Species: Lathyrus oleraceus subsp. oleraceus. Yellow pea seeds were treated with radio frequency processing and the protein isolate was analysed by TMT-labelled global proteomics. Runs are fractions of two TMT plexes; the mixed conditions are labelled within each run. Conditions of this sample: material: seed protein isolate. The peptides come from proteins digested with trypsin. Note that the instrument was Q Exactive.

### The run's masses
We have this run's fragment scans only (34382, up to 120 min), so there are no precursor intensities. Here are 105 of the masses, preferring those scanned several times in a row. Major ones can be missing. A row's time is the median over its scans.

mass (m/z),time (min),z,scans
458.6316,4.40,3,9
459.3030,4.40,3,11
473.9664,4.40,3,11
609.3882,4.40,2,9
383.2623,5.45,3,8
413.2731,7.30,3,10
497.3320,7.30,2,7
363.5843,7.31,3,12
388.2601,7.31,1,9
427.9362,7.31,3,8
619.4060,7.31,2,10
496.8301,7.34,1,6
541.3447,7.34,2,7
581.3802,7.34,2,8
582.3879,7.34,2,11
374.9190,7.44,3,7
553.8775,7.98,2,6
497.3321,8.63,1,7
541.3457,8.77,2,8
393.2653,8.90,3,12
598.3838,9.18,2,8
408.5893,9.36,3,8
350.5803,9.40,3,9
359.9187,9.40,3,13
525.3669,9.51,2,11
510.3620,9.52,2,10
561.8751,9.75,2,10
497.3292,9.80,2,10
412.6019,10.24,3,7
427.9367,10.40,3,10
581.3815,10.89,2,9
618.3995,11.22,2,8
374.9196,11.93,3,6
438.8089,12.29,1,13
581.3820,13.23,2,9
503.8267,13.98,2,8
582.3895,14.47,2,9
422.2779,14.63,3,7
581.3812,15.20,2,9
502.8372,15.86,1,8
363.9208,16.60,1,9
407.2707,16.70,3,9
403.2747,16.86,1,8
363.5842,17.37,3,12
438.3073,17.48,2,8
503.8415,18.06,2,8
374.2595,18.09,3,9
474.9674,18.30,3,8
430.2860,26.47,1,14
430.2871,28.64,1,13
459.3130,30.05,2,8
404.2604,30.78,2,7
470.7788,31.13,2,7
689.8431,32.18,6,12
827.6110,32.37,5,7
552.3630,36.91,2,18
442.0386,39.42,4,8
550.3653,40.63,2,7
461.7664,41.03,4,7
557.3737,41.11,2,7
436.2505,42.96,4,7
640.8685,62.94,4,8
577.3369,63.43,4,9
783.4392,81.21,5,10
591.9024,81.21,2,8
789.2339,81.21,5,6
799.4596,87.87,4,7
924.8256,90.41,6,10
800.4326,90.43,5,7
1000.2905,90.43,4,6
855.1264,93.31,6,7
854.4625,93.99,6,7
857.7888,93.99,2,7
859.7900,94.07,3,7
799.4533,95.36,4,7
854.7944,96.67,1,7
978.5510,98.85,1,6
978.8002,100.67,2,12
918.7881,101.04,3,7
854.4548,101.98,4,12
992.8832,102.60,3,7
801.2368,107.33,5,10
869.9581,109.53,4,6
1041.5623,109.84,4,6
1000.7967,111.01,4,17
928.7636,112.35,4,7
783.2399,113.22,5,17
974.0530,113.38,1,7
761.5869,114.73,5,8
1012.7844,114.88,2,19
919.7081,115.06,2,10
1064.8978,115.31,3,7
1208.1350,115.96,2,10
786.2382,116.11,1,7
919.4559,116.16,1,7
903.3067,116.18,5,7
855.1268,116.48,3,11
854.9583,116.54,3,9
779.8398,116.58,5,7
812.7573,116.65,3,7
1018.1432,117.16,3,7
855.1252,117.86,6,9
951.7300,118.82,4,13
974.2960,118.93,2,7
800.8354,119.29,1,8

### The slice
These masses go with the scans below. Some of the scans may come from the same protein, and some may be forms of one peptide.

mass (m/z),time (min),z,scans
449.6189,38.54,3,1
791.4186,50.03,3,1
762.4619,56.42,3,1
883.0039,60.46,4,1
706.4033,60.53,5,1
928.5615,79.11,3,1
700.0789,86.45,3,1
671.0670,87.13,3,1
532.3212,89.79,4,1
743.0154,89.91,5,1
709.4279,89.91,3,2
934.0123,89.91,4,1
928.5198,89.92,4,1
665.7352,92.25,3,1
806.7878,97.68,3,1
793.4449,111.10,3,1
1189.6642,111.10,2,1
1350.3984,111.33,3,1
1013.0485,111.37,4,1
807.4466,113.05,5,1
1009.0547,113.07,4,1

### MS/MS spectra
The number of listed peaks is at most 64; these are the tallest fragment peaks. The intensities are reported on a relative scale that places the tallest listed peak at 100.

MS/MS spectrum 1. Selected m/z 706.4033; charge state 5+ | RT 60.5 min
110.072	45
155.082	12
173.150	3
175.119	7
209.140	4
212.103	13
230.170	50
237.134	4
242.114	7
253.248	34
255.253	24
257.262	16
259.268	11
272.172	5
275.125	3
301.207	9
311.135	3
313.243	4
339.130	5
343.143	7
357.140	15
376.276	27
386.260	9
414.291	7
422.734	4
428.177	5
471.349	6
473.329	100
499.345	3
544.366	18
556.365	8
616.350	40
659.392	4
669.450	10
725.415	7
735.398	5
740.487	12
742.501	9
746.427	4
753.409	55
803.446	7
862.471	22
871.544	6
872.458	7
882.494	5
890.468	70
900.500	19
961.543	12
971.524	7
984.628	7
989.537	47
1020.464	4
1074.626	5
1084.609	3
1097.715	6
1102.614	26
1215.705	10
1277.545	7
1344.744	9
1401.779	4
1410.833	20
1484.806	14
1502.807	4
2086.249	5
Peaks accounted for: 376.276 is y1 | 473.329 is y2 | 544.366 is y3 | 659.392 is y4 | 746.427 is y5 | 803.446 is y6 | 900.500 is y7 | 301.207 is b1 | 414.291 is b2 | 616.350 is b4 | 753.409 is b5 | 890.468 is b6 | 989.537 is b7 | 1102.614 is b8 | 1215.705 is b9 | 1344.744 is b10 | 1401.779 is b11 | 1502.807 is b12 | 2086.249 is b15 | 882.494 is y7-H2O | 735.398 is b5-H2O | 872.458 is b6-H2O | 971.524 is b7-H2O | 1084.609 is b8-H2O | 1484.806 is b12-H2O | 725.415 is a5 | 862.471 is a6 | 961.543 is a7 | 1074.626 is a8 | 155.082 is internal-PG | 209.140 is internal-HV-CO | 212.103 is internal-PN | 237.134 is internal-HV | 242.114 is internal-PGS | 275.125 is internal-HH | 343.143 is internal-PNM | 357.140 is internal-PGSD | 428.177 is internal-PGSDA | 471.349 is internal-LK[+229.1629] | 110.072 is immonium H | 230.170 is whole tag
Best candidate: [+229.1629]-ALSDHHVILEGTLLK[+229.1629]PNMVTPGSDAPK[+229.1629]
Match probability: 99%
From: Fructose-bisphosphate aldolase, cytoplasmic isozyme 2 (P46257)

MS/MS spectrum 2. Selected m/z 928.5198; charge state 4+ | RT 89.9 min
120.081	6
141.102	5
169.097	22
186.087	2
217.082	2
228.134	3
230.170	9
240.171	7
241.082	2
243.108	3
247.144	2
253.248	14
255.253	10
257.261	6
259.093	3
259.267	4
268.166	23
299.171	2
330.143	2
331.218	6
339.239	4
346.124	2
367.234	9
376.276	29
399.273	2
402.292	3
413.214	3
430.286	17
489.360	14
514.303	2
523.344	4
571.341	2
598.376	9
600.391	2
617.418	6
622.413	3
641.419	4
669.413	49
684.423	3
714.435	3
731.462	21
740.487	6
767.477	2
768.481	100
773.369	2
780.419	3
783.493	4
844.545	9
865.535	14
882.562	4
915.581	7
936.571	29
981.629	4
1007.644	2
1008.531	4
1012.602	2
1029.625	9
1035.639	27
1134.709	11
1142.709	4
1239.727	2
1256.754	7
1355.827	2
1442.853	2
Peaks accounted for: 376.276 is y1 | 489.360 is y2 | 617.418 is y3 | 731.462 is y4 | 844.545 is y5 | 915.581 is y6 | 1029.625 is y7 | 1142.709 is y8 | 1256.754 is y9 | 1355.827 is y10 | 1442.853 is y11 | 331.218 is b1 | 430.286 is b2 | 598.376 is b4 | 669.413 is b5 | 768.481 is b6 | 865.535 is b7 | 936.571 is b8 | 1035.639 is b9 | 1134.709 is b10 | 600.391 is y3-NH3 | 714.435 is y4-NH3 | 1012.602 is y7-NH3 | 1239.727 is y9-NH3 | 402.292 is a2 | 641.419 is a5 | 740.487 is a6 | 1007.644 is a9 | 141.102 is internal-PA-CO | 169.097 is internal-PA | 186.087 is internal-GQ | 217.082 is internal-SE | 228.134 is internal-NL | 241.082 is internal-EE-H2O | 243.108 is internal-NQ | 247.144 is internal-VF | 259.093 is internal-EE | 268.166 is internal-VPA | 299.171 is internal-LNA | 330.143 is internal-SGGQ | 346.124 is internal-SEE | 367.234 is internal-VPAV | 413.214 is internal-NLNA | 514.303 is internal-PAVVF | 120.081 is immonium F | 230.170 is whole tag
Best candidate: [+229.1629]-TVPAAVPAVVFLSGGQSEEEASVNLNAINQIK[+229.1629]
Match probability: 99%
From: Fructose-bisphosphate aldolase, cytoplasmic isozyme 2 (P46257)

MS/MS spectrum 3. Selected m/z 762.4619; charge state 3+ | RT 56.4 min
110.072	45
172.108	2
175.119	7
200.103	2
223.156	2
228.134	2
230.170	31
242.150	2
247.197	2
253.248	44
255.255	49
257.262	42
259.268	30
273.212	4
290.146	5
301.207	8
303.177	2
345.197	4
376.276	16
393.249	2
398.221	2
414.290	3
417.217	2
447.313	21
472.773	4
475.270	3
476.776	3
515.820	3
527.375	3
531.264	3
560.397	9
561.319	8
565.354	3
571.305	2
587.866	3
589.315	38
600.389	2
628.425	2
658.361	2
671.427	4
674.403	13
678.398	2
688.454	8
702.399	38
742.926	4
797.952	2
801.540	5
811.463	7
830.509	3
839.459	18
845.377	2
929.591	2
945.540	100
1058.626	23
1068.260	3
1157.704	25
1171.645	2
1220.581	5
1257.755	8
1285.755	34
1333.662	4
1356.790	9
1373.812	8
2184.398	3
Peaks accounted for: 376.276 is y1 | 447.313 is y2 | 560.397 is y3 | 688.454 is y4 | 801.540 is y5 | 929.591 is y6 | 345.197 is b1 | 830.509 is b3 | 945.540 is b4 | 1058.626 is b5 | 1285.755 is b7 | 1356.790 is b8 | 742.926 is b9++ | 671.427 is y4-NH3 | 1257.755 is a7 | 230.170 is whole tag
Best candidate: [+229.1629]-DK[+229.1629]QDIVQAQLQLAK[+229.1629]
Match probability: 99%
From: DUF1421 domain-containing protein (KIW84_011384, A0A9D5GUN4)

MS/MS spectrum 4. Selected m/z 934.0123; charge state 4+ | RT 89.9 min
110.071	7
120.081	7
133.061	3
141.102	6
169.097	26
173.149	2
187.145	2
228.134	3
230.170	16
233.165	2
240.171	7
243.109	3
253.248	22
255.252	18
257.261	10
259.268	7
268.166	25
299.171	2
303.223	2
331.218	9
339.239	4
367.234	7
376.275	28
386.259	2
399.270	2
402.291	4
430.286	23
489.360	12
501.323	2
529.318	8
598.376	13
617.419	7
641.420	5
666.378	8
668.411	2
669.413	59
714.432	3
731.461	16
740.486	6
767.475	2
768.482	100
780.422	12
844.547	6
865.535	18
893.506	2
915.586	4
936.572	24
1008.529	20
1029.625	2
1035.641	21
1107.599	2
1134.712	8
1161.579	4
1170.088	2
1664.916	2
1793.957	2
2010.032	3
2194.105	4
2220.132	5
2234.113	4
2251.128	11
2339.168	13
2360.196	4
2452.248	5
Compared with scan 2, this peptide measures about 21.97 Da heavier. Recurring here: scan 2's b10, y1, y2, y3, y4, y5, y6 and y7.
Peaks accounted for: 376.275 is y1 | 489.360 is y2 | 617.419 is y3 | 731.461 is y4 | 844.547 is y5 | 915.586 is y6 | 1029.625 is y7 | 1664.916 is y13 | 1793.957 is y14 | 2010.032 is y16 | 2339.168 is y20 | 1170.088 is y20++ | 2452.248 is y21 | 331.218 is b1 | 430.286 is b2 | 598.376 is b4 | 669.413 is b5 | 768.482 is b6 | 865.535 is b7 | 936.572 is b8 | 1035.641 is b9 | 1134.712 is b10 | 2220.132 is b20 | 714.432 is y4-NH3 | 2234.113 is y19-H2O | 1161.579 is y20-NH3++ | 2360.196 is b22-H2O | 303.223 is a1 | 402.291 is a2 | 641.420 is a5 | 740.486 is a6 | 141.102 is internal-PA-CO | 169.097 is internal-PA | 228.134 is internal-NL | 243.109 is internal-NQ | 268.166 is internal-VPA | 299.171 is internal-LNA | 367.234 is internal-VPAV | 120.081 is immonium F | 230.170 is whole tag
Best candidate: [+229.1629]-TVPAAVPAVVFLSGGQSEEEASVNLNAINQIK[+229.1629] + a sodium ion in place of a proton (+21.982 Da) (site open)
Match probability: 90%
From: Fructose-bisphosphate aldolase, cytoplasmic isozyme 2 (P46257)

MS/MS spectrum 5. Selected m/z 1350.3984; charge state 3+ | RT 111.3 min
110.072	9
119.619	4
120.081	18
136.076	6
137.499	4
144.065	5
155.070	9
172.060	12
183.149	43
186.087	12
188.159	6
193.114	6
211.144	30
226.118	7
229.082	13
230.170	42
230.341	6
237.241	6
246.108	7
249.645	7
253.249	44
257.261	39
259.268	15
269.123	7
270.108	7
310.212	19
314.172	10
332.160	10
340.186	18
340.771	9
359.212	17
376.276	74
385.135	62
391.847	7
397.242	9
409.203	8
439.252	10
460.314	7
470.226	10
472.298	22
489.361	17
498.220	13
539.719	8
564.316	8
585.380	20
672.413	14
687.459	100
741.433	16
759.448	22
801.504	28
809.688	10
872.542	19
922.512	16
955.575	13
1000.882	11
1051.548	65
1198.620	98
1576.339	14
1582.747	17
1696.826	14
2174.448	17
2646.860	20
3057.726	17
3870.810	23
Peaks accounted for: 376.276 is y1 | 489.361 is y2 | 687.459 is y4 | 801.504 is y5 | 872.542 is y6 | 359.212 is b1 | 472.298 is b2 | 585.380 is b3 | 672.413 is b4 | 759.448 is b5 | 922.512 is b6 | 1051.548 is b7 | 1198.620 is b8 | 1582.747 is b12 | 955.575 is y7-CH4SO | 741.433 is b5-H2O | 183.149 is internal-IP-CO | 186.087 is internal-AN | 211.144 is internal-IP | 270.108 is internal-PGD | 310.212 is internal-PIV | 314.172 is internal-ALE | 385.135 is internal-PGDD | 397.242 is internal-PIVS | 439.252 is internal-DIPI | 498.220 is internal-PGDDI | 120.081 is immonium F | 136.076 is immonium Y | 230.170 is whole tag
Best candidate: [+229.1629]-ELLSSYEFPGDDIPIVSGSALLALEALM[+15.9949]ANPTLK[+229.1629]
Match probability: 90%
From: Elongation factor Tu, chloroplastic (tufA, O24310)

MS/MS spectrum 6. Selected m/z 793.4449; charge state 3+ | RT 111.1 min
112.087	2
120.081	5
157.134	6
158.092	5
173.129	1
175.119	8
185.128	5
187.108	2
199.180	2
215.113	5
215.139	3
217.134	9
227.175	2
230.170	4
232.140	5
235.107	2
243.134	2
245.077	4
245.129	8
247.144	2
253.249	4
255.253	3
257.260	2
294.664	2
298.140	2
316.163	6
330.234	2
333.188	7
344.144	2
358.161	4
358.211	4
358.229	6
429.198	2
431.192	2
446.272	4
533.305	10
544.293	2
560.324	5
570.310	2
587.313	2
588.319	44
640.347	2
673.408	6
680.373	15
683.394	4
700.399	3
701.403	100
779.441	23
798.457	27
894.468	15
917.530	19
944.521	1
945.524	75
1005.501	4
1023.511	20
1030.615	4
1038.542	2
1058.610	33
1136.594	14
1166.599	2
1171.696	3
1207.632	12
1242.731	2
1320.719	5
Peaks accounted for: 175.119 is y1 | 232.140 is y2 | 333.188 is y3 | 446.272 is y4 | 533.305 is y5 | 680.373 is y6 | 779.441 is y7 | 894.468 is y8 | 1023.511 is y9 | 1136.594 is y10 | 1207.632 is y11 | 1320.719 is y12 | 358.229 is b1 | 588.319 is b3 | 701.403 is b4 | 798.457 is b5 | 945.524 is b6 | 1058.610 is b7 | 1171.696 is b8 | 1242.731 is b9 | 158.092 is y1-NH3 | 215.113 is y2-NH3 | 316.163 is y3-NH3 | 1005.501 is y9-H2O | 570.310 is b3-H2O | 683.394 is b4-H2O | 330.234 is a1 | 560.324 is a3 | 673.408 is a4 | 917.530 is a6 | 1030.615 is a7 | 157.134 is internal-LA-CO | 185.128 is internal-LA | 199.180 is internal-LL-CO | 215.139 is internal-IT | 217.134 is internal-PF-CO | 227.175 is internal-LL | 235.107 is internal-FS | 243.134 is internal-EL | 245.077 is internal-ED | 245.129 is internal-PF | 247.144 is internal-VF | 344.144 is internal-EDV | 358.161 is internal-IED | 358.211 is internal-LPF | 429.198 is internal-AIED | 112.087 is immonium R-NH3 | 120.081 is immonium F | 230.170 is whole tag
Best candidate: [+229.1629]-QTELPFLLAIEDVFSITGR
Match probability: 99%
From: a variant or close relative of Elongation factor Tu, chloroplastic (tufA, O24310)

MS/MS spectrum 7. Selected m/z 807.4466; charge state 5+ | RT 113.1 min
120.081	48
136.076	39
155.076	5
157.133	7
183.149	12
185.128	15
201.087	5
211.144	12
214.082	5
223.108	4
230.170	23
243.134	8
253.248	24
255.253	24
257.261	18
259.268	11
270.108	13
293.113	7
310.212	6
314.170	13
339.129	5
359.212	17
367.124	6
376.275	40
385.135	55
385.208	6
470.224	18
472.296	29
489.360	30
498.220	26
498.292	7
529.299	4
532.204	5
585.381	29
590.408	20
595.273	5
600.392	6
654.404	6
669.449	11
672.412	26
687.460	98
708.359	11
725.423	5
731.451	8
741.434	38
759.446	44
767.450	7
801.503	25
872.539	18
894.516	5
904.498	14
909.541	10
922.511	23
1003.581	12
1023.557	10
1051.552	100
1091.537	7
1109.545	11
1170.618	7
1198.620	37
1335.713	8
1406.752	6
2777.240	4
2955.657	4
Relative to scan 5, the neutral mass is about 15.98 Da lighter. Recurring here: that scan's b6, b7, b8, y1, y2, y4, y5 and y6.
Peaks accounted for: 376.275 is y1 | 489.360 is y2 | 590.408 is y3 | 687.460 is y4 | 801.503 is y5 | 872.539 is y6 | 1003.581 is y7 | 359.212 is b1 | 472.296 is b2 | 585.381 is b3 | 672.412 is b4 | 759.446 is b5 | 922.511 is b6 | 1051.552 is b7 | 1198.620 is b8 | 669.449 is y4-H2O | 654.404 is b4-H2O | 741.434 is b5-H2O | 904.498 is b6-H2O | 731.451 is a5 | 894.516 is a6 | 1023.557 is a7 | 1170.618 is a8 | 157.133 is internal-AL-CO | 183.149 is internal-IP-CO | 185.128 is internal-AL | 201.087 is internal-EA | 211.144 is internal-IP | 243.134 is internal-LE | 270.108 is internal-PGD | 293.113 is internal-YE | 310.212 is internal-PIV | 314.170 is internal-ALE | 385.135 is internal-PGDD | 385.208 is internal-ALEA | 498.220 is internal-PGDDI | 595.273 is internal-PGDDIP | 120.081 is immonium F | 136.076 is immonium Y | 230.170 is whole tag
Best candidate: [+229.1629]-ELLSSYEFPGDDIPIVSGSALLALEALMANPTLK[+229.1629]
Match probability: 90%
From: Elongation factor Tu, chloroplastic (tufA, O24310)

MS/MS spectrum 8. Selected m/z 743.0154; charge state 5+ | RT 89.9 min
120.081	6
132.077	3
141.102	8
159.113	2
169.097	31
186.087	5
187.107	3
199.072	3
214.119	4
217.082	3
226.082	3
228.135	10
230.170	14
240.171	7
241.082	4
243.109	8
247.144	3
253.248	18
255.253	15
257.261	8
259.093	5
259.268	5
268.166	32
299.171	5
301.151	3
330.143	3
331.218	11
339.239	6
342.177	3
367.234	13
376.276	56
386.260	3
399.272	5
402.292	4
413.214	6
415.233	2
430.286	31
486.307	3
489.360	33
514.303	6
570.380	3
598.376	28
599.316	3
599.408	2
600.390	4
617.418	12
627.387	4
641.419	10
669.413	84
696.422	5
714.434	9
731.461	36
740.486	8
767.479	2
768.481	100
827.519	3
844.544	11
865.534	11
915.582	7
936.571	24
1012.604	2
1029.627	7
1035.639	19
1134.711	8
The same neutral mass as scan 2, in a different charge state and at about the same time. Shared peaks include scan 2's b10, y1, y2, y3, y4, y5, y6 and y7.
Peaks accounted for: 376.276 is y1 | 489.360 is y2 | 617.418 is y3 | 731.461 is y4 | 844.544 is y5 | 915.582 is y6 | 1029.627 is y7 | 331.218 is b1 | 430.286 is b2 | 598.376 is b4 | 669.413 is b5 | 768.481 is b6 | 865.534 is b7 | 936.571 is b8 | 1035.639 is b9 | 1134.711 is b10 | 599.408 is y3-H2O | 600.390 is y3-NH3 | 714.434 is y4-NH3 | 827.519 is y5-NH3 | 1012.604 is y7-NH3 | 402.292 is a2 | 570.380 is a4 | 641.419 is a5 | 740.486 is a6 | 141.102 is internal-PA-CO | 159.113 is internal-SV-CO | 169.097 is internal-PA | 186.087 is internal-GQ | 187.107 is internal-SV | 199.072 is internal-SE-H2O | 214.119 is internal-VN | 217.082 is internal-SE | 228.135 is internal-NL | 241.082 is internal-EE-H2O | 243.109 is internal-NQ | 247.144 is internal-VF | 259.093 is internal-EE | 268.166 is internal-VPA | 299.171 is internal-LNA | 301.151 is internal-SVN | 330.143 is internal-SGGQ | 342.177 is internal-NLN | 367.234 is internal-VPAV | 413.214 is internal-NLNA | 514.303 is internal-PAVVF | 627.387 is internal-PAVVFL | 120.081 is immonium F | 230.170 is whole tag
Best candidate: [+229.1629]-TVPAAVPAVVFLSGGQSEEEASVNLNAINQIK[+229.1629]
Match probability: 99%
From: Fructose-bisphosphate aldolase, cytoplasmic isozyme 2 (P46257)

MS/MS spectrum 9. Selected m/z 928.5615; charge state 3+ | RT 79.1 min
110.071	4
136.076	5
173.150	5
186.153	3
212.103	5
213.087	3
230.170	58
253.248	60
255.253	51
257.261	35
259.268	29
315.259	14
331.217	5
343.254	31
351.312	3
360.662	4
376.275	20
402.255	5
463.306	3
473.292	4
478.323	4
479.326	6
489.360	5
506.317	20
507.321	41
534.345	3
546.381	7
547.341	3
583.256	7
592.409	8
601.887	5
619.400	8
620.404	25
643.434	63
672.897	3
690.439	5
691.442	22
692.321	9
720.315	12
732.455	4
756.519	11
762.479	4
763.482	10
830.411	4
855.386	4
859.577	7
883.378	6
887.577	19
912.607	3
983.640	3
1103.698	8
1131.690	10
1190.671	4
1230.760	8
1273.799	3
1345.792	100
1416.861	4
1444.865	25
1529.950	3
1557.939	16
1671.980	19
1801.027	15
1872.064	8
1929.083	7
Peaks accounted for: 376.275 is y1 | 489.360 is y2 | 546.381 is y3 | 643.434 is y4 | 756.519 is y5 | 912.607 is y7 | 983.640 is y8 | 331.217 is b1 | 402.255 is b2 | 473.292 is b3 | 887.577 is b5 | 1131.690 is b7 | 1230.760 is b8 | 1345.792 is b9 | 1444.865 is b10 | 1557.939 is b11 | 1671.980 is b12 | 1801.027 is b13 | 1872.064 is b14 | 1929.083 is b15 | 859.577 is a5 | 1103.698 is a7 | 1416.861 is a10 | 1529.950 is a11 | 230.170 is whole tag
Best candidate: [+229.1629]-TAAGK[+229.1629]PFVDVLNEAGVLPGIK[+229.1629]
Match probability: 99%
From: Fructose-bisphosphate aldolase, cytoplasmic isozyme 2 (P46257)

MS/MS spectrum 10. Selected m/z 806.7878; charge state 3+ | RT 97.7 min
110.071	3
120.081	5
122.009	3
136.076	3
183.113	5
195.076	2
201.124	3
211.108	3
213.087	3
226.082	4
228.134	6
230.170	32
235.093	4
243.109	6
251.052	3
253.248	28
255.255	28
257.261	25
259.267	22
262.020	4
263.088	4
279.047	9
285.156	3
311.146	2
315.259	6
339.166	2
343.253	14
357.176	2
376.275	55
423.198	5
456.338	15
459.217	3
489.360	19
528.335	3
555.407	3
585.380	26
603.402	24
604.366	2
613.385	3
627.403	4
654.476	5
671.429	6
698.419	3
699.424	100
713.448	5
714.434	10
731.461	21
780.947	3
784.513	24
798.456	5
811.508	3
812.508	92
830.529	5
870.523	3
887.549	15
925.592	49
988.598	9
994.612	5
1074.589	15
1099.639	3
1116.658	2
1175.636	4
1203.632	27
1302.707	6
Peaks accounted for: 376.275 is y1 | 489.360 is y2 | 603.402 is y3 | 731.461 is y4 | 830.529 is y5 | 887.549 is y6 | 988.598 is y7 | 1116.658 is y8 | 343.253 is b1 | 456.338 is b2 | 585.380 is b3 | 699.424 is b4 | 812.508 is b5 | 925.592 is b6 | 1074.589 is b7 | 1203.632 is b8 | 1302.707 is b9 | 713.448 is y4-H2O | 714.434 is y4-NH3 | 870.523 is y6-NH3 | 1099.639 is y8-NH3 | 315.259 is a1 | 671.429 is a4 | 784.513 is a5 | 1175.636 is a8 | 228.134 is internal-NI | 235.093 is internal-LC[+45.9877]-CO | 243.109 is internal-QN | 251.052 is internal-C[+45.9877]E-CO | 263.088 is internal-LC[+45.9877] | 279.047 is internal-C[+45.9877]E | 285.156 is internal-GVQ | 339.166 is internal-LEN-H2O | 357.176 is internal-LEN | 230.170 is whole tag
Best candidate: [+229.1629]-LLENILC[+45.9877]EVQTGVQNIK[+229.1629]
Match probability: 90%
From: DUF1421 domain-containing protein (KIW84_011384, A0A9D5GUN4)

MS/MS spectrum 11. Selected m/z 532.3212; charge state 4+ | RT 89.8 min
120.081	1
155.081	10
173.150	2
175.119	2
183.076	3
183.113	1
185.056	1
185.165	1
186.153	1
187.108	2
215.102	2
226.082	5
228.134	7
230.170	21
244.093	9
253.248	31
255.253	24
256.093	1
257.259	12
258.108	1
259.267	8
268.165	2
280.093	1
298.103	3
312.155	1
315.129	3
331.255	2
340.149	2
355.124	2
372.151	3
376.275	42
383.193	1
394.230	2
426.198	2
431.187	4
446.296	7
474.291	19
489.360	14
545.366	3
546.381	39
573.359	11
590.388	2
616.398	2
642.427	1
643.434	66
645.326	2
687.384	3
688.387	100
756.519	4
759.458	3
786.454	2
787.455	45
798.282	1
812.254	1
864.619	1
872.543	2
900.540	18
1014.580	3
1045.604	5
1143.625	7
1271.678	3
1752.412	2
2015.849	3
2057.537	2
Against scan 9, this peptide measures about 657.41 Da lighter. Shared peaks include that scan's y1, y2, y3, y4 and y5. Shifted by that mass: scan 9's b7 to 474.291 (b2 here), b8 to 573.359 (b3 here), b9 to 688.387 (b4 here), b10 to 787.455 (b5 here), b11 to 900.540 (b6 here).
Peaks accounted for: 376.275 is y1 | 489.360 is y2 | 546.381 is y3 | 643.434 is y4 | 756.519 is y5 | 474.291 is b2 | 573.359 is b3 | 688.387 is b4 | 787.455 is b5 | 900.540 is b6 | 1014.580 is b7 | 1143.625 is b8 | 1271.678 is b10 | 446.296 is a2 | 545.366 is a3 | 759.458 is a5 | 872.543 is a6 | 155.081 is internal-PG | 187.108 is internal-VD-CO | 215.102 is internal-VD | 226.082 is internal-NE-H2O | 228.134 is internal-LN | 244.093 is internal-NE | 258.108 is internal-EAG | 268.165 is internal-LPG | 315.129 is internal-NEA | 372.151 is internal-NEAG | 120.081 is immonium F | 230.170 is whole tag
Best candidate: [+229.1629]-PFVDVLNEAGVLPGIK[+229.1629]
Match probability: 99%
From: Fructose-bisphosphate aldolase, cytoplasmic isozyme 2 (P46257)

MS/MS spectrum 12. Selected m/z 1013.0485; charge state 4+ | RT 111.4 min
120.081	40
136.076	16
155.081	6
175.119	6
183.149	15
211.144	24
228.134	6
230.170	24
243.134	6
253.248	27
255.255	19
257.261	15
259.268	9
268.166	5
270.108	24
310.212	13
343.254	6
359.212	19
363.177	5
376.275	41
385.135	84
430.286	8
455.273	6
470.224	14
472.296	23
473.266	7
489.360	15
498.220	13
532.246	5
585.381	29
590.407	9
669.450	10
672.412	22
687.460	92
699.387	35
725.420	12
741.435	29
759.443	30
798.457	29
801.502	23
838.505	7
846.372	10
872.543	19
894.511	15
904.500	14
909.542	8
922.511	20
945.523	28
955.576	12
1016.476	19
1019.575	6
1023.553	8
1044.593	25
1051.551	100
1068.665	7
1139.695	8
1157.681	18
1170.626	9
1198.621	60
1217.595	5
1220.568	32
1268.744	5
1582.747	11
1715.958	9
The same neutral mass as scan 5, at another charge and at about the same time. Shared peaks include that scan's b7, b8, b12, y1, y2, y4, y5 and y6.
Peaks accounted for: 376.275 is y1 | 489.360 is y2 | 590.407 is y3 | 687.460 is y4 | 801.502 is y5 | 872.543 is y6 | 1019.575 is y7 | 359.212 is b1 | 472.296 is b2 | 585.381 is b3 | 672.412 is b4 | 759.443 is b5 | 922.511 is b6 | 1051.551 is b7 | 1198.621 is b8 | 1582.747 is b12 | 669.450 is y4-H2O | 955.576 is y7-CH4SO | 1068.665 is y8-CH4SO | 1139.695 is y9-CH4SO | 1268.744 is y10-CH4SO | 741.435 is b5-H2O | 904.500 is b6-H2O | 894.511 is a6 | 1023.553 is a7 | 1170.626 is a8 | 155.081 is internal-PG | 183.149 is internal-IP-CO | 211.144 is internal-IP | 243.134 is internal-LE | 270.108 is internal-PGD | 310.212 is internal-PIV | 385.135 is internal-PGDD | 498.220 is internal-PGDDI | 120.081 is immonium F | 136.076 is immonium Y | 230.170 is whole tag
Best candidate: [+229.1629]-ELLSSYEFPGDDIPIVSGSALLALEALM[+15.9949]ANPTLK[+229.1629]
Match probability: 90%
From: Elongation factor Tu, chloroplastic (tufA, O24310)
Probable second peptide in the scan: [+229.1629]-LSPGDVFVIPAGHPVAINASSDLNLIGFGINAENNER [z=4] - 175.119 is y1 | 430.286 is b2 | 532.246 is y4 | 699.387 is b5 | 798.457 is b6 | 846.372 is y7 | 945.523 is b7 | 1016.476 is y9 | 1044.593 is b8 | 1157.681 is b9 | 1220.568 is y11 | 1715.958 is b15

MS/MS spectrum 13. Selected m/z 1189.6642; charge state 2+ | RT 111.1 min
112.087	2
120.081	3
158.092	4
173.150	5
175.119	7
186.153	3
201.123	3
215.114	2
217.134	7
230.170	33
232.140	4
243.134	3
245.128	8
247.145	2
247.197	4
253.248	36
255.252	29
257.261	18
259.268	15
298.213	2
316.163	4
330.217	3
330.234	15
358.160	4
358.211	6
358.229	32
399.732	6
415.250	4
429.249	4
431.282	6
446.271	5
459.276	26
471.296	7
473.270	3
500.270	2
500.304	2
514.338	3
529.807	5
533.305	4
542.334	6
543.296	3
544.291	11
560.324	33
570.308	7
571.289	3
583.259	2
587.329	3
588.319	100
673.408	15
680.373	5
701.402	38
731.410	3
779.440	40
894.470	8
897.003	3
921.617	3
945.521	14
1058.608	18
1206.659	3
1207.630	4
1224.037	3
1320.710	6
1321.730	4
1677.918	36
Same neutral mass as scan 6, in a different charge state and at about the same time. The peaks in common include scan 6's y2, y4, y5, y6, y7, y8, y11 and y12.
Peaks accounted for: 175.119 is y1 | 232.140 is y2 | 446.271 is y4 | 533.305 is y5 | 680.373 is y6 | 779.440 is y7 | 894.470 is y8 | 1207.630 is y11 | 1320.710 is y12 | 1677.918 is y15 | 358.229 is b1 | 459.276 is b2 | 588.319 is b3 | 701.402 is b4 | 945.521 is b6 | 1058.608 is b7 | 158.092 is y1-NH3 | 215.114 is y2-NH3 | 316.163 is y3-NH3 | 429.249 is y4-NH3 | 570.308 is b3-H2O | 571.289 is b3-NH3 | 330.234 is a1 | 431.282 is a2 | 560.324 is a3 | 673.408 is a4 | 201.123 is internal-SI | 217.134 is internal-PF-CO | 243.134 is internal-EL | 245.128 is internal-PF | 247.145 is internal-VF | 298.213 is internal-LLA | 358.160 is internal-IED | 358.211 is internal-LPF | 471.296 is internal-LPFL | 542.334 is internal-PFLLA | 112.087 is immonium R-NH3 | 120.081 is immonium F | 230.170 is whole tag
Best candidate: [+229.1629]-QTELPFLLAIEDVFSITGR
Match probability: 99%
From: a variant or close relative of Elongation factor Tu, chloroplastic (tufA, O24310)

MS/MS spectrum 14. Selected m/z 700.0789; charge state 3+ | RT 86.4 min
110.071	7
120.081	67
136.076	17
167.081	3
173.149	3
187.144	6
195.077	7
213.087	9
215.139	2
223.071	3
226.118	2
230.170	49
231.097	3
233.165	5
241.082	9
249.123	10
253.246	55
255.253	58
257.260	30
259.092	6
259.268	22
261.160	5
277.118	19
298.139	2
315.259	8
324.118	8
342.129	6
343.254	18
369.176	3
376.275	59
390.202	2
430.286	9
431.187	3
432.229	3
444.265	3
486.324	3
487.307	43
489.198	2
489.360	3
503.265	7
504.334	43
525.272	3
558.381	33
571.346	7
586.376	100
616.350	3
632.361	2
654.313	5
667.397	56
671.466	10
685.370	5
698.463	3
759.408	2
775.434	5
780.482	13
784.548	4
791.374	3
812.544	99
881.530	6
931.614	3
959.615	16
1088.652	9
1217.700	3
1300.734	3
Peaks accounted for: 376.275 is y1 | 504.334 is y2 | 667.397 is y3 | 780.482 is y4 | 881.530 is y5 | 343.254 is b1 | 430.286 is b2 | 487.307 is b3 | 586.376 is b4 | 812.544 is b6 | 959.615 is b7 | 1088.652 is b8 | 1217.700 is b9 | 486.324 is y2-H2O | 1300.734 is b10-H2O | 315.259 is a1 | 558.381 is a4 | 784.548 is a6 | 931.614 is a7 | 187.144 is internal-TL-CO | 213.087 is internal-ET-H2O | 215.139 is internal-TL | 231.097 is internal-ET | 233.165 is internal-LF-CO | 241.082 is internal-EE-H2O | 249.123 is internal-FE-CO | 259.092 is internal-EE | 261.160 is internal-LF | 277.118 is internal-FE | 390.202 is internal-LFE | 120.081 is immonium F | 136.076 is immonium Y | 230.170 is whole tag
Best candidate: [+229.1629]-LSGVILFEETLYQK[+229.1629]
Match probability: 99%
From: Fructose-bisphosphate aldolase, cytoplasmic isozyme 2 (P46257)

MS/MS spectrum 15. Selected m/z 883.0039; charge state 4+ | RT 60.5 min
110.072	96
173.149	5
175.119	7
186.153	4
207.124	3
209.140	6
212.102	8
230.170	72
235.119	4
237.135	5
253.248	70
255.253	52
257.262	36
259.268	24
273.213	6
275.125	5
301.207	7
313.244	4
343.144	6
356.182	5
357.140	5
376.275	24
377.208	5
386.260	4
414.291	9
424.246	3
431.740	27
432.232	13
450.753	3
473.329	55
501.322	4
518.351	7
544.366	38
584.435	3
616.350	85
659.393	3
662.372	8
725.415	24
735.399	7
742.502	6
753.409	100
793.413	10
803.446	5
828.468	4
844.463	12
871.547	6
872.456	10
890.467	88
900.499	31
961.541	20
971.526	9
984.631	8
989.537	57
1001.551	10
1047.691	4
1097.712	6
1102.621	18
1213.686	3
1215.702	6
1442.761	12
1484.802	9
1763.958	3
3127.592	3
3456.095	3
Peaks accounted for: 376.275 is y1 | 473.329 is y2 | 544.366 is y3 | 659.393 is y4 | 803.446 is y6 | 900.499 is y7 | 450.753 is y7++ | 1001.551 is y8 | 1442.761 is y12 | 1213.686 is y19++ | 301.207 is b1 | 414.291 is b2 | 501.322 is b3 | 616.350 is b4 | 753.409 is b5 | 377.208 is b5++ | 890.467 is b6 | 989.537 is b7 | 1102.621 is b8 | 1215.702 is b9 | 735.399 is b5-H2O | 872.456 is b6-H2O | 971.526 is b7-H2O | 1484.802 is b12-H2O | 273.213 is a1 | 725.415 is a5 | 961.541 is a7 | 209.140 is internal-HV-CO | 212.102 is internal-PN | 237.135 is internal-HV | 275.125 is internal-HH | 343.144 is internal-PNM | 357.140 is internal-PGSD | 584.435 is internal-LLK[+229.1629] | 110.072 is immonium H | 230.170 is whole tag
Best candidate: [+229.1629]-ALSDHHVILEGTLLK[+229.1629]PNMVTPGSDAPK[+229.1629] via the M+1 peak
Match probability: 99%
From: Fructose-bisphosphate aldolase, cytoplasmic isozyme 2 (P46257)

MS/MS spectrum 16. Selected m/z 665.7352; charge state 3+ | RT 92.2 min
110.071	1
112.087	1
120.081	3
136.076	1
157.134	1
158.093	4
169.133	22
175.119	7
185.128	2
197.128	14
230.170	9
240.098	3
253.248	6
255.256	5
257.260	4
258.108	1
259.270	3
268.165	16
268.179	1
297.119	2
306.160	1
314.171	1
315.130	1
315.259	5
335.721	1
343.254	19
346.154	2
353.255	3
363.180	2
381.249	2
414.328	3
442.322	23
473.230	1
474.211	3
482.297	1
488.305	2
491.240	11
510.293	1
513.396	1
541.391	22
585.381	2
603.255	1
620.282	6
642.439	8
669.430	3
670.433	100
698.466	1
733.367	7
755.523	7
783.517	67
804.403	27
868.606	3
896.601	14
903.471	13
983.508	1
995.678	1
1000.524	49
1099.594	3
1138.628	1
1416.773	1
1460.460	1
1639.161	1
Peaks accounted for: 175.119 is y1 | 306.160 is y2 | 363.180 is y3 | 491.240 is y4 | 620.282 is y5 | 733.367 is y6 | 804.403 is y7 | 903.471 is y8 | 1000.524 is y9 | 1099.594 is y10 | 343.254 is b1 | 442.322 is b2 | 541.391 is b3 | 670.433 is b4 | 783.517 is b5 | 896.601 is b6 | 995.678 is b7 | 158.093 is y1-NH3 | 346.154 is y3-NH3 | 473.230 is y4-H2O | 474.211 is y4-NH3 | 603.255 is y5-NH3 | 315.259 is a1 | 414.328 is a2 | 513.396 is a3 | 642.439 is a4 | 755.523 is a5 | 868.606 is a6 | 157.134 is internal-AI-CO | 169.133 is internal-VP-CO | 185.128 is internal-AI | 197.128 is internal-VP | 240.098 is internal-EQ-H2O | 258.108 is internal-EQ | 268.165 is internal-PVA | 297.119 is internal-EQG-H2O | 314.171 is internal-AIE | 315.130 is internal-EQG | 381.249 is internal-PVAI | 510.293 is internal-PVAIE | 112.087 is immonium R-NH3 | 230.170 is whole tag
Best candidate: [+229.1629]-IVVELIVPVAIEQGMR
Match probability: 99%
From: Elongation factor Tu, chloroplastic (tufA, O24310)

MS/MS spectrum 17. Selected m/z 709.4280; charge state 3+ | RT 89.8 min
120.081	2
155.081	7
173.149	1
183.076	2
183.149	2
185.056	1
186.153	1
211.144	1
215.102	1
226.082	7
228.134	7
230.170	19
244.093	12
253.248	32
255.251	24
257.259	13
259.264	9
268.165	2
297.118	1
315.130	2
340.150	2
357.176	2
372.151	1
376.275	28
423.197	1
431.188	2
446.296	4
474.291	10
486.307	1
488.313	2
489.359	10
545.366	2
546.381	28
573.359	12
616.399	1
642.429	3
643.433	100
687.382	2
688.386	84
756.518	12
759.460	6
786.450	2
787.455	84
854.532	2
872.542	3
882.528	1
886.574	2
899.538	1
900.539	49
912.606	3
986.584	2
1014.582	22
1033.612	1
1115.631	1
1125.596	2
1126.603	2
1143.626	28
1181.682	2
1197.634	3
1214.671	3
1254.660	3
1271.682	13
Same neutral mass as scan 11, in a different charge state and at about the same time. The peaks in common include that scan's b7, b8, b10, y1, y2, y3, y4 and y5.
Peaks accounted for: 376.275 is y1 | 489.359 is y2 | 546.381 is y3 | 643.433 is y4 | 756.518 is y5 | 912.606 is y7 | 474.291 is b2 | 573.359 is b3 | 688.386 is b4 | 787.455 is b5 | 900.539 is b6 | 1014.582 is b7 | 1143.626 is b8 | 1214.671 is b9 | 1271.682 is b10 | 882.528 is b6-H2O | 1126.603 is b8-NH3 | 1197.634 is b9-NH3 | 1254.660 is b10-NH3 | 446.296 is a2 | 545.366 is a3 | 759.460 is a5 | 872.542 is a6 | 986.584 is a7 | 1115.631 is a8 | 155.081 is internal-PG | 183.149 is internal-LP-CO | 211.144 is internal-LP | 215.102 is internal-VD | 226.082 is internal-NE-H2O | 228.134 is internal-LN | 244.093 is internal-NE | 268.165 is internal-LPG | 297.118 is internal-NEA-H2O | 315.130 is internal-NEA | 357.176 is internal-LNE | 372.151 is internal-NEAG | 120.081 is immonium F | 230.170 is whole tag
Best candidate: [+229.1629]-PFVDVLNEAGVLPGIK[+229.1629]
Match probability: 99%
From: Fructose-bisphosphate aldolase, cytoplasmic isozyme 2 (P46257)

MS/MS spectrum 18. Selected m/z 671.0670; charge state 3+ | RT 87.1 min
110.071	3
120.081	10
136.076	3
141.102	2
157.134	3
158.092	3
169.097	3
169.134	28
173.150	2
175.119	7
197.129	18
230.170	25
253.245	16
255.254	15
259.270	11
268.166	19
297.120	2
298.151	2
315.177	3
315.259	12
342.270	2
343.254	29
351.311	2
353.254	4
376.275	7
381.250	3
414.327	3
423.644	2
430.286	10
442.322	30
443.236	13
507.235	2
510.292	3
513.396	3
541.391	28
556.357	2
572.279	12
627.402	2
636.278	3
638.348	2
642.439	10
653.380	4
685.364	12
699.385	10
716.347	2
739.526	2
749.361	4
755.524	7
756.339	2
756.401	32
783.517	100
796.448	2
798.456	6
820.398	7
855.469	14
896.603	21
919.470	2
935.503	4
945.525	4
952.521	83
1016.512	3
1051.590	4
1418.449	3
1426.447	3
Against scan 16, the neutral mass is about 16.00 Da heavier. The peaks in common include that scan's b1, b2, b3, b5, b6 and y1. Moved by the same mass: scan 16's y4 to 507.235, y5 to 636.278, y6 to 749.361, y7 to 820.398, y8 to 919.470.
Peaks accounted for: 175.119 is y1 | 507.235 is y4 | 636.278 is y5 | 749.361 is y6 | 820.398 is y7 | 919.470 is y8 | 1016.512 is y9 | 343.254 is b1 | 442.322 is b2 | 541.391 is b3 | 783.517 is b5 | 896.603 is b6 | 158.092 is y1-NH3 | 315.177 is y3-CH4SO | 443.236 is y4-CH4SO | 572.279 is y5-CH4SO | 685.364 is y6-CH4SO | 756.401 is y7-CH4SO | 855.469 is y8-CH4SO | 952.521 is y9-CH4SO | 1051.590 is y10-CH4SO | 315.259 is a1 | 414.327 is a2 | 513.396 is a3 | 755.524 is a5 | 268.166 is internal-PVA | 381.250 is internal-PVAI | 510.292 is internal-PVAIE | 638.348 is internal-PVAIEQ | 230.170 is whole tag
Best candidate: [+229.1629]-IVVELIVPVAIEQGM[+15.9949]R
Match probability: 99%
From: Elongation factor Tu, chloroplastic (tufA, O24310)

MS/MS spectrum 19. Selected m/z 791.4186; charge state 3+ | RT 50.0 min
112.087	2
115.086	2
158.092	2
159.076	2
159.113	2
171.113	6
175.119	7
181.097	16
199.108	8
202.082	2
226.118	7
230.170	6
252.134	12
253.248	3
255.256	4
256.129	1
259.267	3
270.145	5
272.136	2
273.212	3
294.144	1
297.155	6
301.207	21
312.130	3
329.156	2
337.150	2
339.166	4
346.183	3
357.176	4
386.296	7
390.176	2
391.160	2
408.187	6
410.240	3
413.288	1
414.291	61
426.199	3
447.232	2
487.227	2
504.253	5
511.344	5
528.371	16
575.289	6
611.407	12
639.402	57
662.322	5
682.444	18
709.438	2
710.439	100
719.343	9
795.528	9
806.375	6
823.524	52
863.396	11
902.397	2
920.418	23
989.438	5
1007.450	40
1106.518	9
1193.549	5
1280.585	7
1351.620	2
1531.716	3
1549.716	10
Peaks accounted for: 175.119 is y1 | 346.183 is y3 | 447.232 is y4 | 504.253 is y5 | 575.289 is y6 | 662.322 is y7 | 719.343 is y8 | 806.375 is y9 | 863.396 is y10 | 920.418 is y11 | 1007.450 is y12 | 1106.518 is y13 | 1193.549 is y14 | 1280.585 is y15 | 1351.620 is y16 | 1549.716 is y18 | 301.207 is b1 | 414.291 is b2 | 511.344 is b3 | 639.402 is b4 | 710.439 is b5 | 823.524 is b6 | 158.092 is y1-NH3 | 272.136 is y2-NH3 | 329.156 is y3-NH3 | 487.227 is y5-NH3 | 989.438 is y12-H2O | 1531.716 is y18-H2O | 273.212 is a1 | 386.296 is a2 | 611.407 is a4 | 682.444 is a5 | 795.528 is a6 | 159.076 is internal-AS | 171.113 is internal-PT-CO | 181.097 is internal-PT-H2O | 199.108 is internal-PT | 202.082 is internal-SGG | 226.118 is internal-PQ | 252.134 is internal-PTA-H2O | 270.145 is internal-PTA | 297.155 is internal-PQA | 357.176 is internal-PTAS | 410.240 is internal-LPQA | 112.087 is immonium R-NH3 | 230.170 is whole tag
Best candidate: [+229.1629]-ALPQAIPTASSVSGGSGSAGTGNR
Match probability: 99%
From: DUF1421 domain-containing protein (KIW84_011384, A0A9D5GUN4)

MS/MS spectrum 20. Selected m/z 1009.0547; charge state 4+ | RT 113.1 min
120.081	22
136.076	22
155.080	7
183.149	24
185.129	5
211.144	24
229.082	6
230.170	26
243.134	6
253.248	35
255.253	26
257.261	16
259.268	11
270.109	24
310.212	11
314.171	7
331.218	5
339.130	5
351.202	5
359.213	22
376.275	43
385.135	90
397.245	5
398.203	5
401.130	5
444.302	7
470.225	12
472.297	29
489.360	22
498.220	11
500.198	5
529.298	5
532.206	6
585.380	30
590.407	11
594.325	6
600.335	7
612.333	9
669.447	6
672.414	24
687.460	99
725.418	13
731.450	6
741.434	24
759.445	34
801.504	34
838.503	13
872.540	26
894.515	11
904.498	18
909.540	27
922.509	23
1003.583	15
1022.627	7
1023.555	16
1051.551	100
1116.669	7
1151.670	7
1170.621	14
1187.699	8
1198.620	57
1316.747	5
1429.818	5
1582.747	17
Same neutral mass as scan 7, at another charge and at about the same time. Shared peaks include scan 7's b8, y1, y2, y3, y4, y5, y6 and y7.
Peaks accounted for: 376.275 is y1 | 489.360 is y2 | 590.407 is y3 | 687.460 is y4 | 801.504 is y5 | 872.540 is y6 | 1003.583 is y7 | 1116.669 is y8 | 1187.699 is y9 | 1316.747 is y10 | 1429.818 is y11 | 359.213 is b1 | 472.297 is b2 | 585.380 is b3 | 672.414 is b4 | 759.445 is b5 | 922.509 is b6 | 1051.551 is b7 | 1198.620 is b8 | 1582.747 is b12 | 669.447 is y4-H2O | 741.434 is b5-H2O | 904.498 is b6-H2O | 331.218 is a1 | 444.302 is a2 | 731.450 is a5 | 894.515 is a6 | 1023.555 is a7 | 1170.621 is a8 | 155.080 is internal-PG | 183.149 is internal-IP-CO | 185.129 is internal-AL | 211.144 is internal-IP | 243.134 is internal-LE | 270.109 is internal-PGD | 310.212 is internal-PIV | 314.171 is internal-ALE | 385.135 is internal-PGDD | 397.245 is internal-PIVS | 498.220 is internal-PGDDI | 120.081 is immonium F | 136.076 is immonium Y | 230.170 is whole tag
Best candidate: [+229.1629]-ELLSSYEFPGDDIPIVSGSALLALEALMANPTLK[+229.1629]
Match probability: 99%
From: Elongation factor Tu, chloroplastic (tufA, O24310)

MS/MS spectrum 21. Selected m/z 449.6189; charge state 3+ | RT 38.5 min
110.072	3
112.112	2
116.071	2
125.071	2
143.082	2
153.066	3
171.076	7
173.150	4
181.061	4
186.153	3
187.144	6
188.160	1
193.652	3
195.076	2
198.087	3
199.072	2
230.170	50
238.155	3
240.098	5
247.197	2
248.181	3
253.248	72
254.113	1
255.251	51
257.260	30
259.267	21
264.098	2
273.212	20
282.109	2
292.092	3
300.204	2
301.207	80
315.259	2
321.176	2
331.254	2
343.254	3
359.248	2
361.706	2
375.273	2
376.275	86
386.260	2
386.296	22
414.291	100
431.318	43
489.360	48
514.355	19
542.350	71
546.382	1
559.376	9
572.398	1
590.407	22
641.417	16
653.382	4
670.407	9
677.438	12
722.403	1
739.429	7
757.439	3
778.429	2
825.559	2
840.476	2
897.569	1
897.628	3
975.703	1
Peaks accounted for: 376.275 is y1 | 489.360 is y2 | 590.407 is y3 | 677.438 is y4 | 301.207 is b1 | 414.291 is b2 | 542.350 is b3 | 670.407 is b4 | 757.439 is b5 | 359.248 is y1-NH3 | 572.398 is y3-H2O | 653.382 is b4-NH3 | 739.429 is b5-H2O | 840.476 is b6-H2O | 273.212 is a1 | 386.296 is a2 | 514.355 is a3 | 230.170 is whole tag
Best candidate: [+229.1629]-ALQQSTLK[+229.1629]
Match probability: 99%
From: Fructose-bisphosphate aldolase, cytoplasmic isozyme 2 (P46257)

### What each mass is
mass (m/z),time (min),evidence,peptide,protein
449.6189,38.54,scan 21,[+229.1629]-ALQQSTLK[+229.1629],"Fructose-bisphosphate aldolase, cytoplasmic isozyme 2 (P46257)"
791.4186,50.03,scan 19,[+229.1629]-ALPQAIPTASSVSGGSGSAGTGNR,DUF1421 domain-containing protein (A0A9D5GUN4)
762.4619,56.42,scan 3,[+229.1629]-DK[+229.1629]QDIVQAQLQLAK[+229.1629],DUF1421 domain-containing protein (A0A9D5GUN4)
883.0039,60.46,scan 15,[+229.1629]-ALSDHHVILEGTLLK[+229.1629]PNMVTPGSDAPK[+229.1629] via the M+1 peak,"Fructose-bisphosphate aldolase, cytoplasmic isozyme 2 (P46257)"
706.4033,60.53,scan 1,[+229.1629]-ALSDHHVILEGTLLK[+229.1629]PNMVTPGSDAPK[+229.1629],"Fructose-bisphosphate aldolase, cytoplasmic isozyme 2 (P46257)"
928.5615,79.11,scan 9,[+229.1629]-TAAGK[+229.1629]PFVDVLNEAGVLPGIK[+229.1629],"Fructose-bisphosphate aldolase, cytoplasmic isozyme 2 (P46257)"
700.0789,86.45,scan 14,[+229.1629]-LSGVILFEETLYQK[+229.1629],"Fructose-bisphosphate aldolase, cytoplasmic isozyme 2 (P46257)"
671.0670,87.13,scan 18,[+229.1629]-IVVELIVPVAIEQGM[+15.9949]R,tufA
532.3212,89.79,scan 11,[+229.1629]-PFVDVLNEAGVLPGIK[+229.1629],"Fructose-bisphosphate aldolase, cytoplasmic isozyme 2 (P46257)"
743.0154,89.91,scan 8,[+229.1629]-TVPAAVPAVVFLSGGQSEEEASVNLNAINQIK[+229.1629],"Fructose-bisphosphate aldolase, cytoplasmic isozyme 2 (P46257)"
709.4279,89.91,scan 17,[+229.1629]-PFVDVLNEAGVLPGIK[+229.1629],"Fructose-bisphosphate aldolase, cytoplasmic isozyme 2 (P46257)"
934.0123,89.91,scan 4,[+229.1629]-TVPAAVPAVVFLSGGQSEEEASVNLNAINQIK[+229.1629] + a sodium ion in place of a proton (+21.982 Da) (site open),"Fructose-bisphosphate aldolase, cytoplasmic isozyme 2 (P46257)"
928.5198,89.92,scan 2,[+229.1629]-TVPAAVPAVVFLSGGQSEEEASVNLNAINQIK[+229.1629],"Fructose-bisphosphate aldolase, cytoplasmic isozyme 2 (P46257)"
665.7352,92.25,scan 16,[+229.1629]-IVVELIVPVAIEQGMR,tufA
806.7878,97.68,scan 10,[+229.1629]-LLENILC[+45.9877]EVQTGVQNIK[+229.1629],DUF1421 domain-containing protein (A0A9D5GUN4)
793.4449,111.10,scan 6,[+229.1629]-QTELPFLLAIEDVFSITGR,a variant or close relative of tufA
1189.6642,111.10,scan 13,[+229.1629]-QTELPFLLAIEDVFSITGR,a variant or close relative of tufA
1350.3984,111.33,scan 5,[+229.1629]-ELLSSYEFPGDDIPIVSGSALLALEALM[+15.9949]ANPTLK[+229.1629],tufA
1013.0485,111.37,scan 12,[+229.1629]-ELLSSYEFPGDDIPIVSGSALLALEALM[+15.9949]ANPTLK[+229.1629],tufA
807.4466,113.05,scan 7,[+229.1629]-ELLSSYEFPGDDIPIVSGSALLALEALMANPTLK[+229.1629],tufA
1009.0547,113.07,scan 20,[+229.1629]-ELLSSYEFPGDDIPIVSGSALLALEALMANPTLK[+229.1629],tufA

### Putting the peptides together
- Scans 1, 2, 4, 8, 9, 11, 14, 15, 17 and 21: 6 peptides of Fructose-bisphosphate aldolase, cytoplasmic isozyme 2 (P46257). These scans cover residues 70-104, 212-238, 255-286 and 300-307 of its 359 residues.
- Scans 3, 10 and 19: 3 peptides of DUF1421 domain-containing protein (KIW84_011384, A0A9D5GUN4). These scans cover residues 187-217 and 480-503 of its 563 residues.
- Scans 5, 6, 7, 12, 13, 16, 18 and 20: 3 peptides of Elongation factor Tu, chloroplastic (tufA, O24310) or of its close relatives.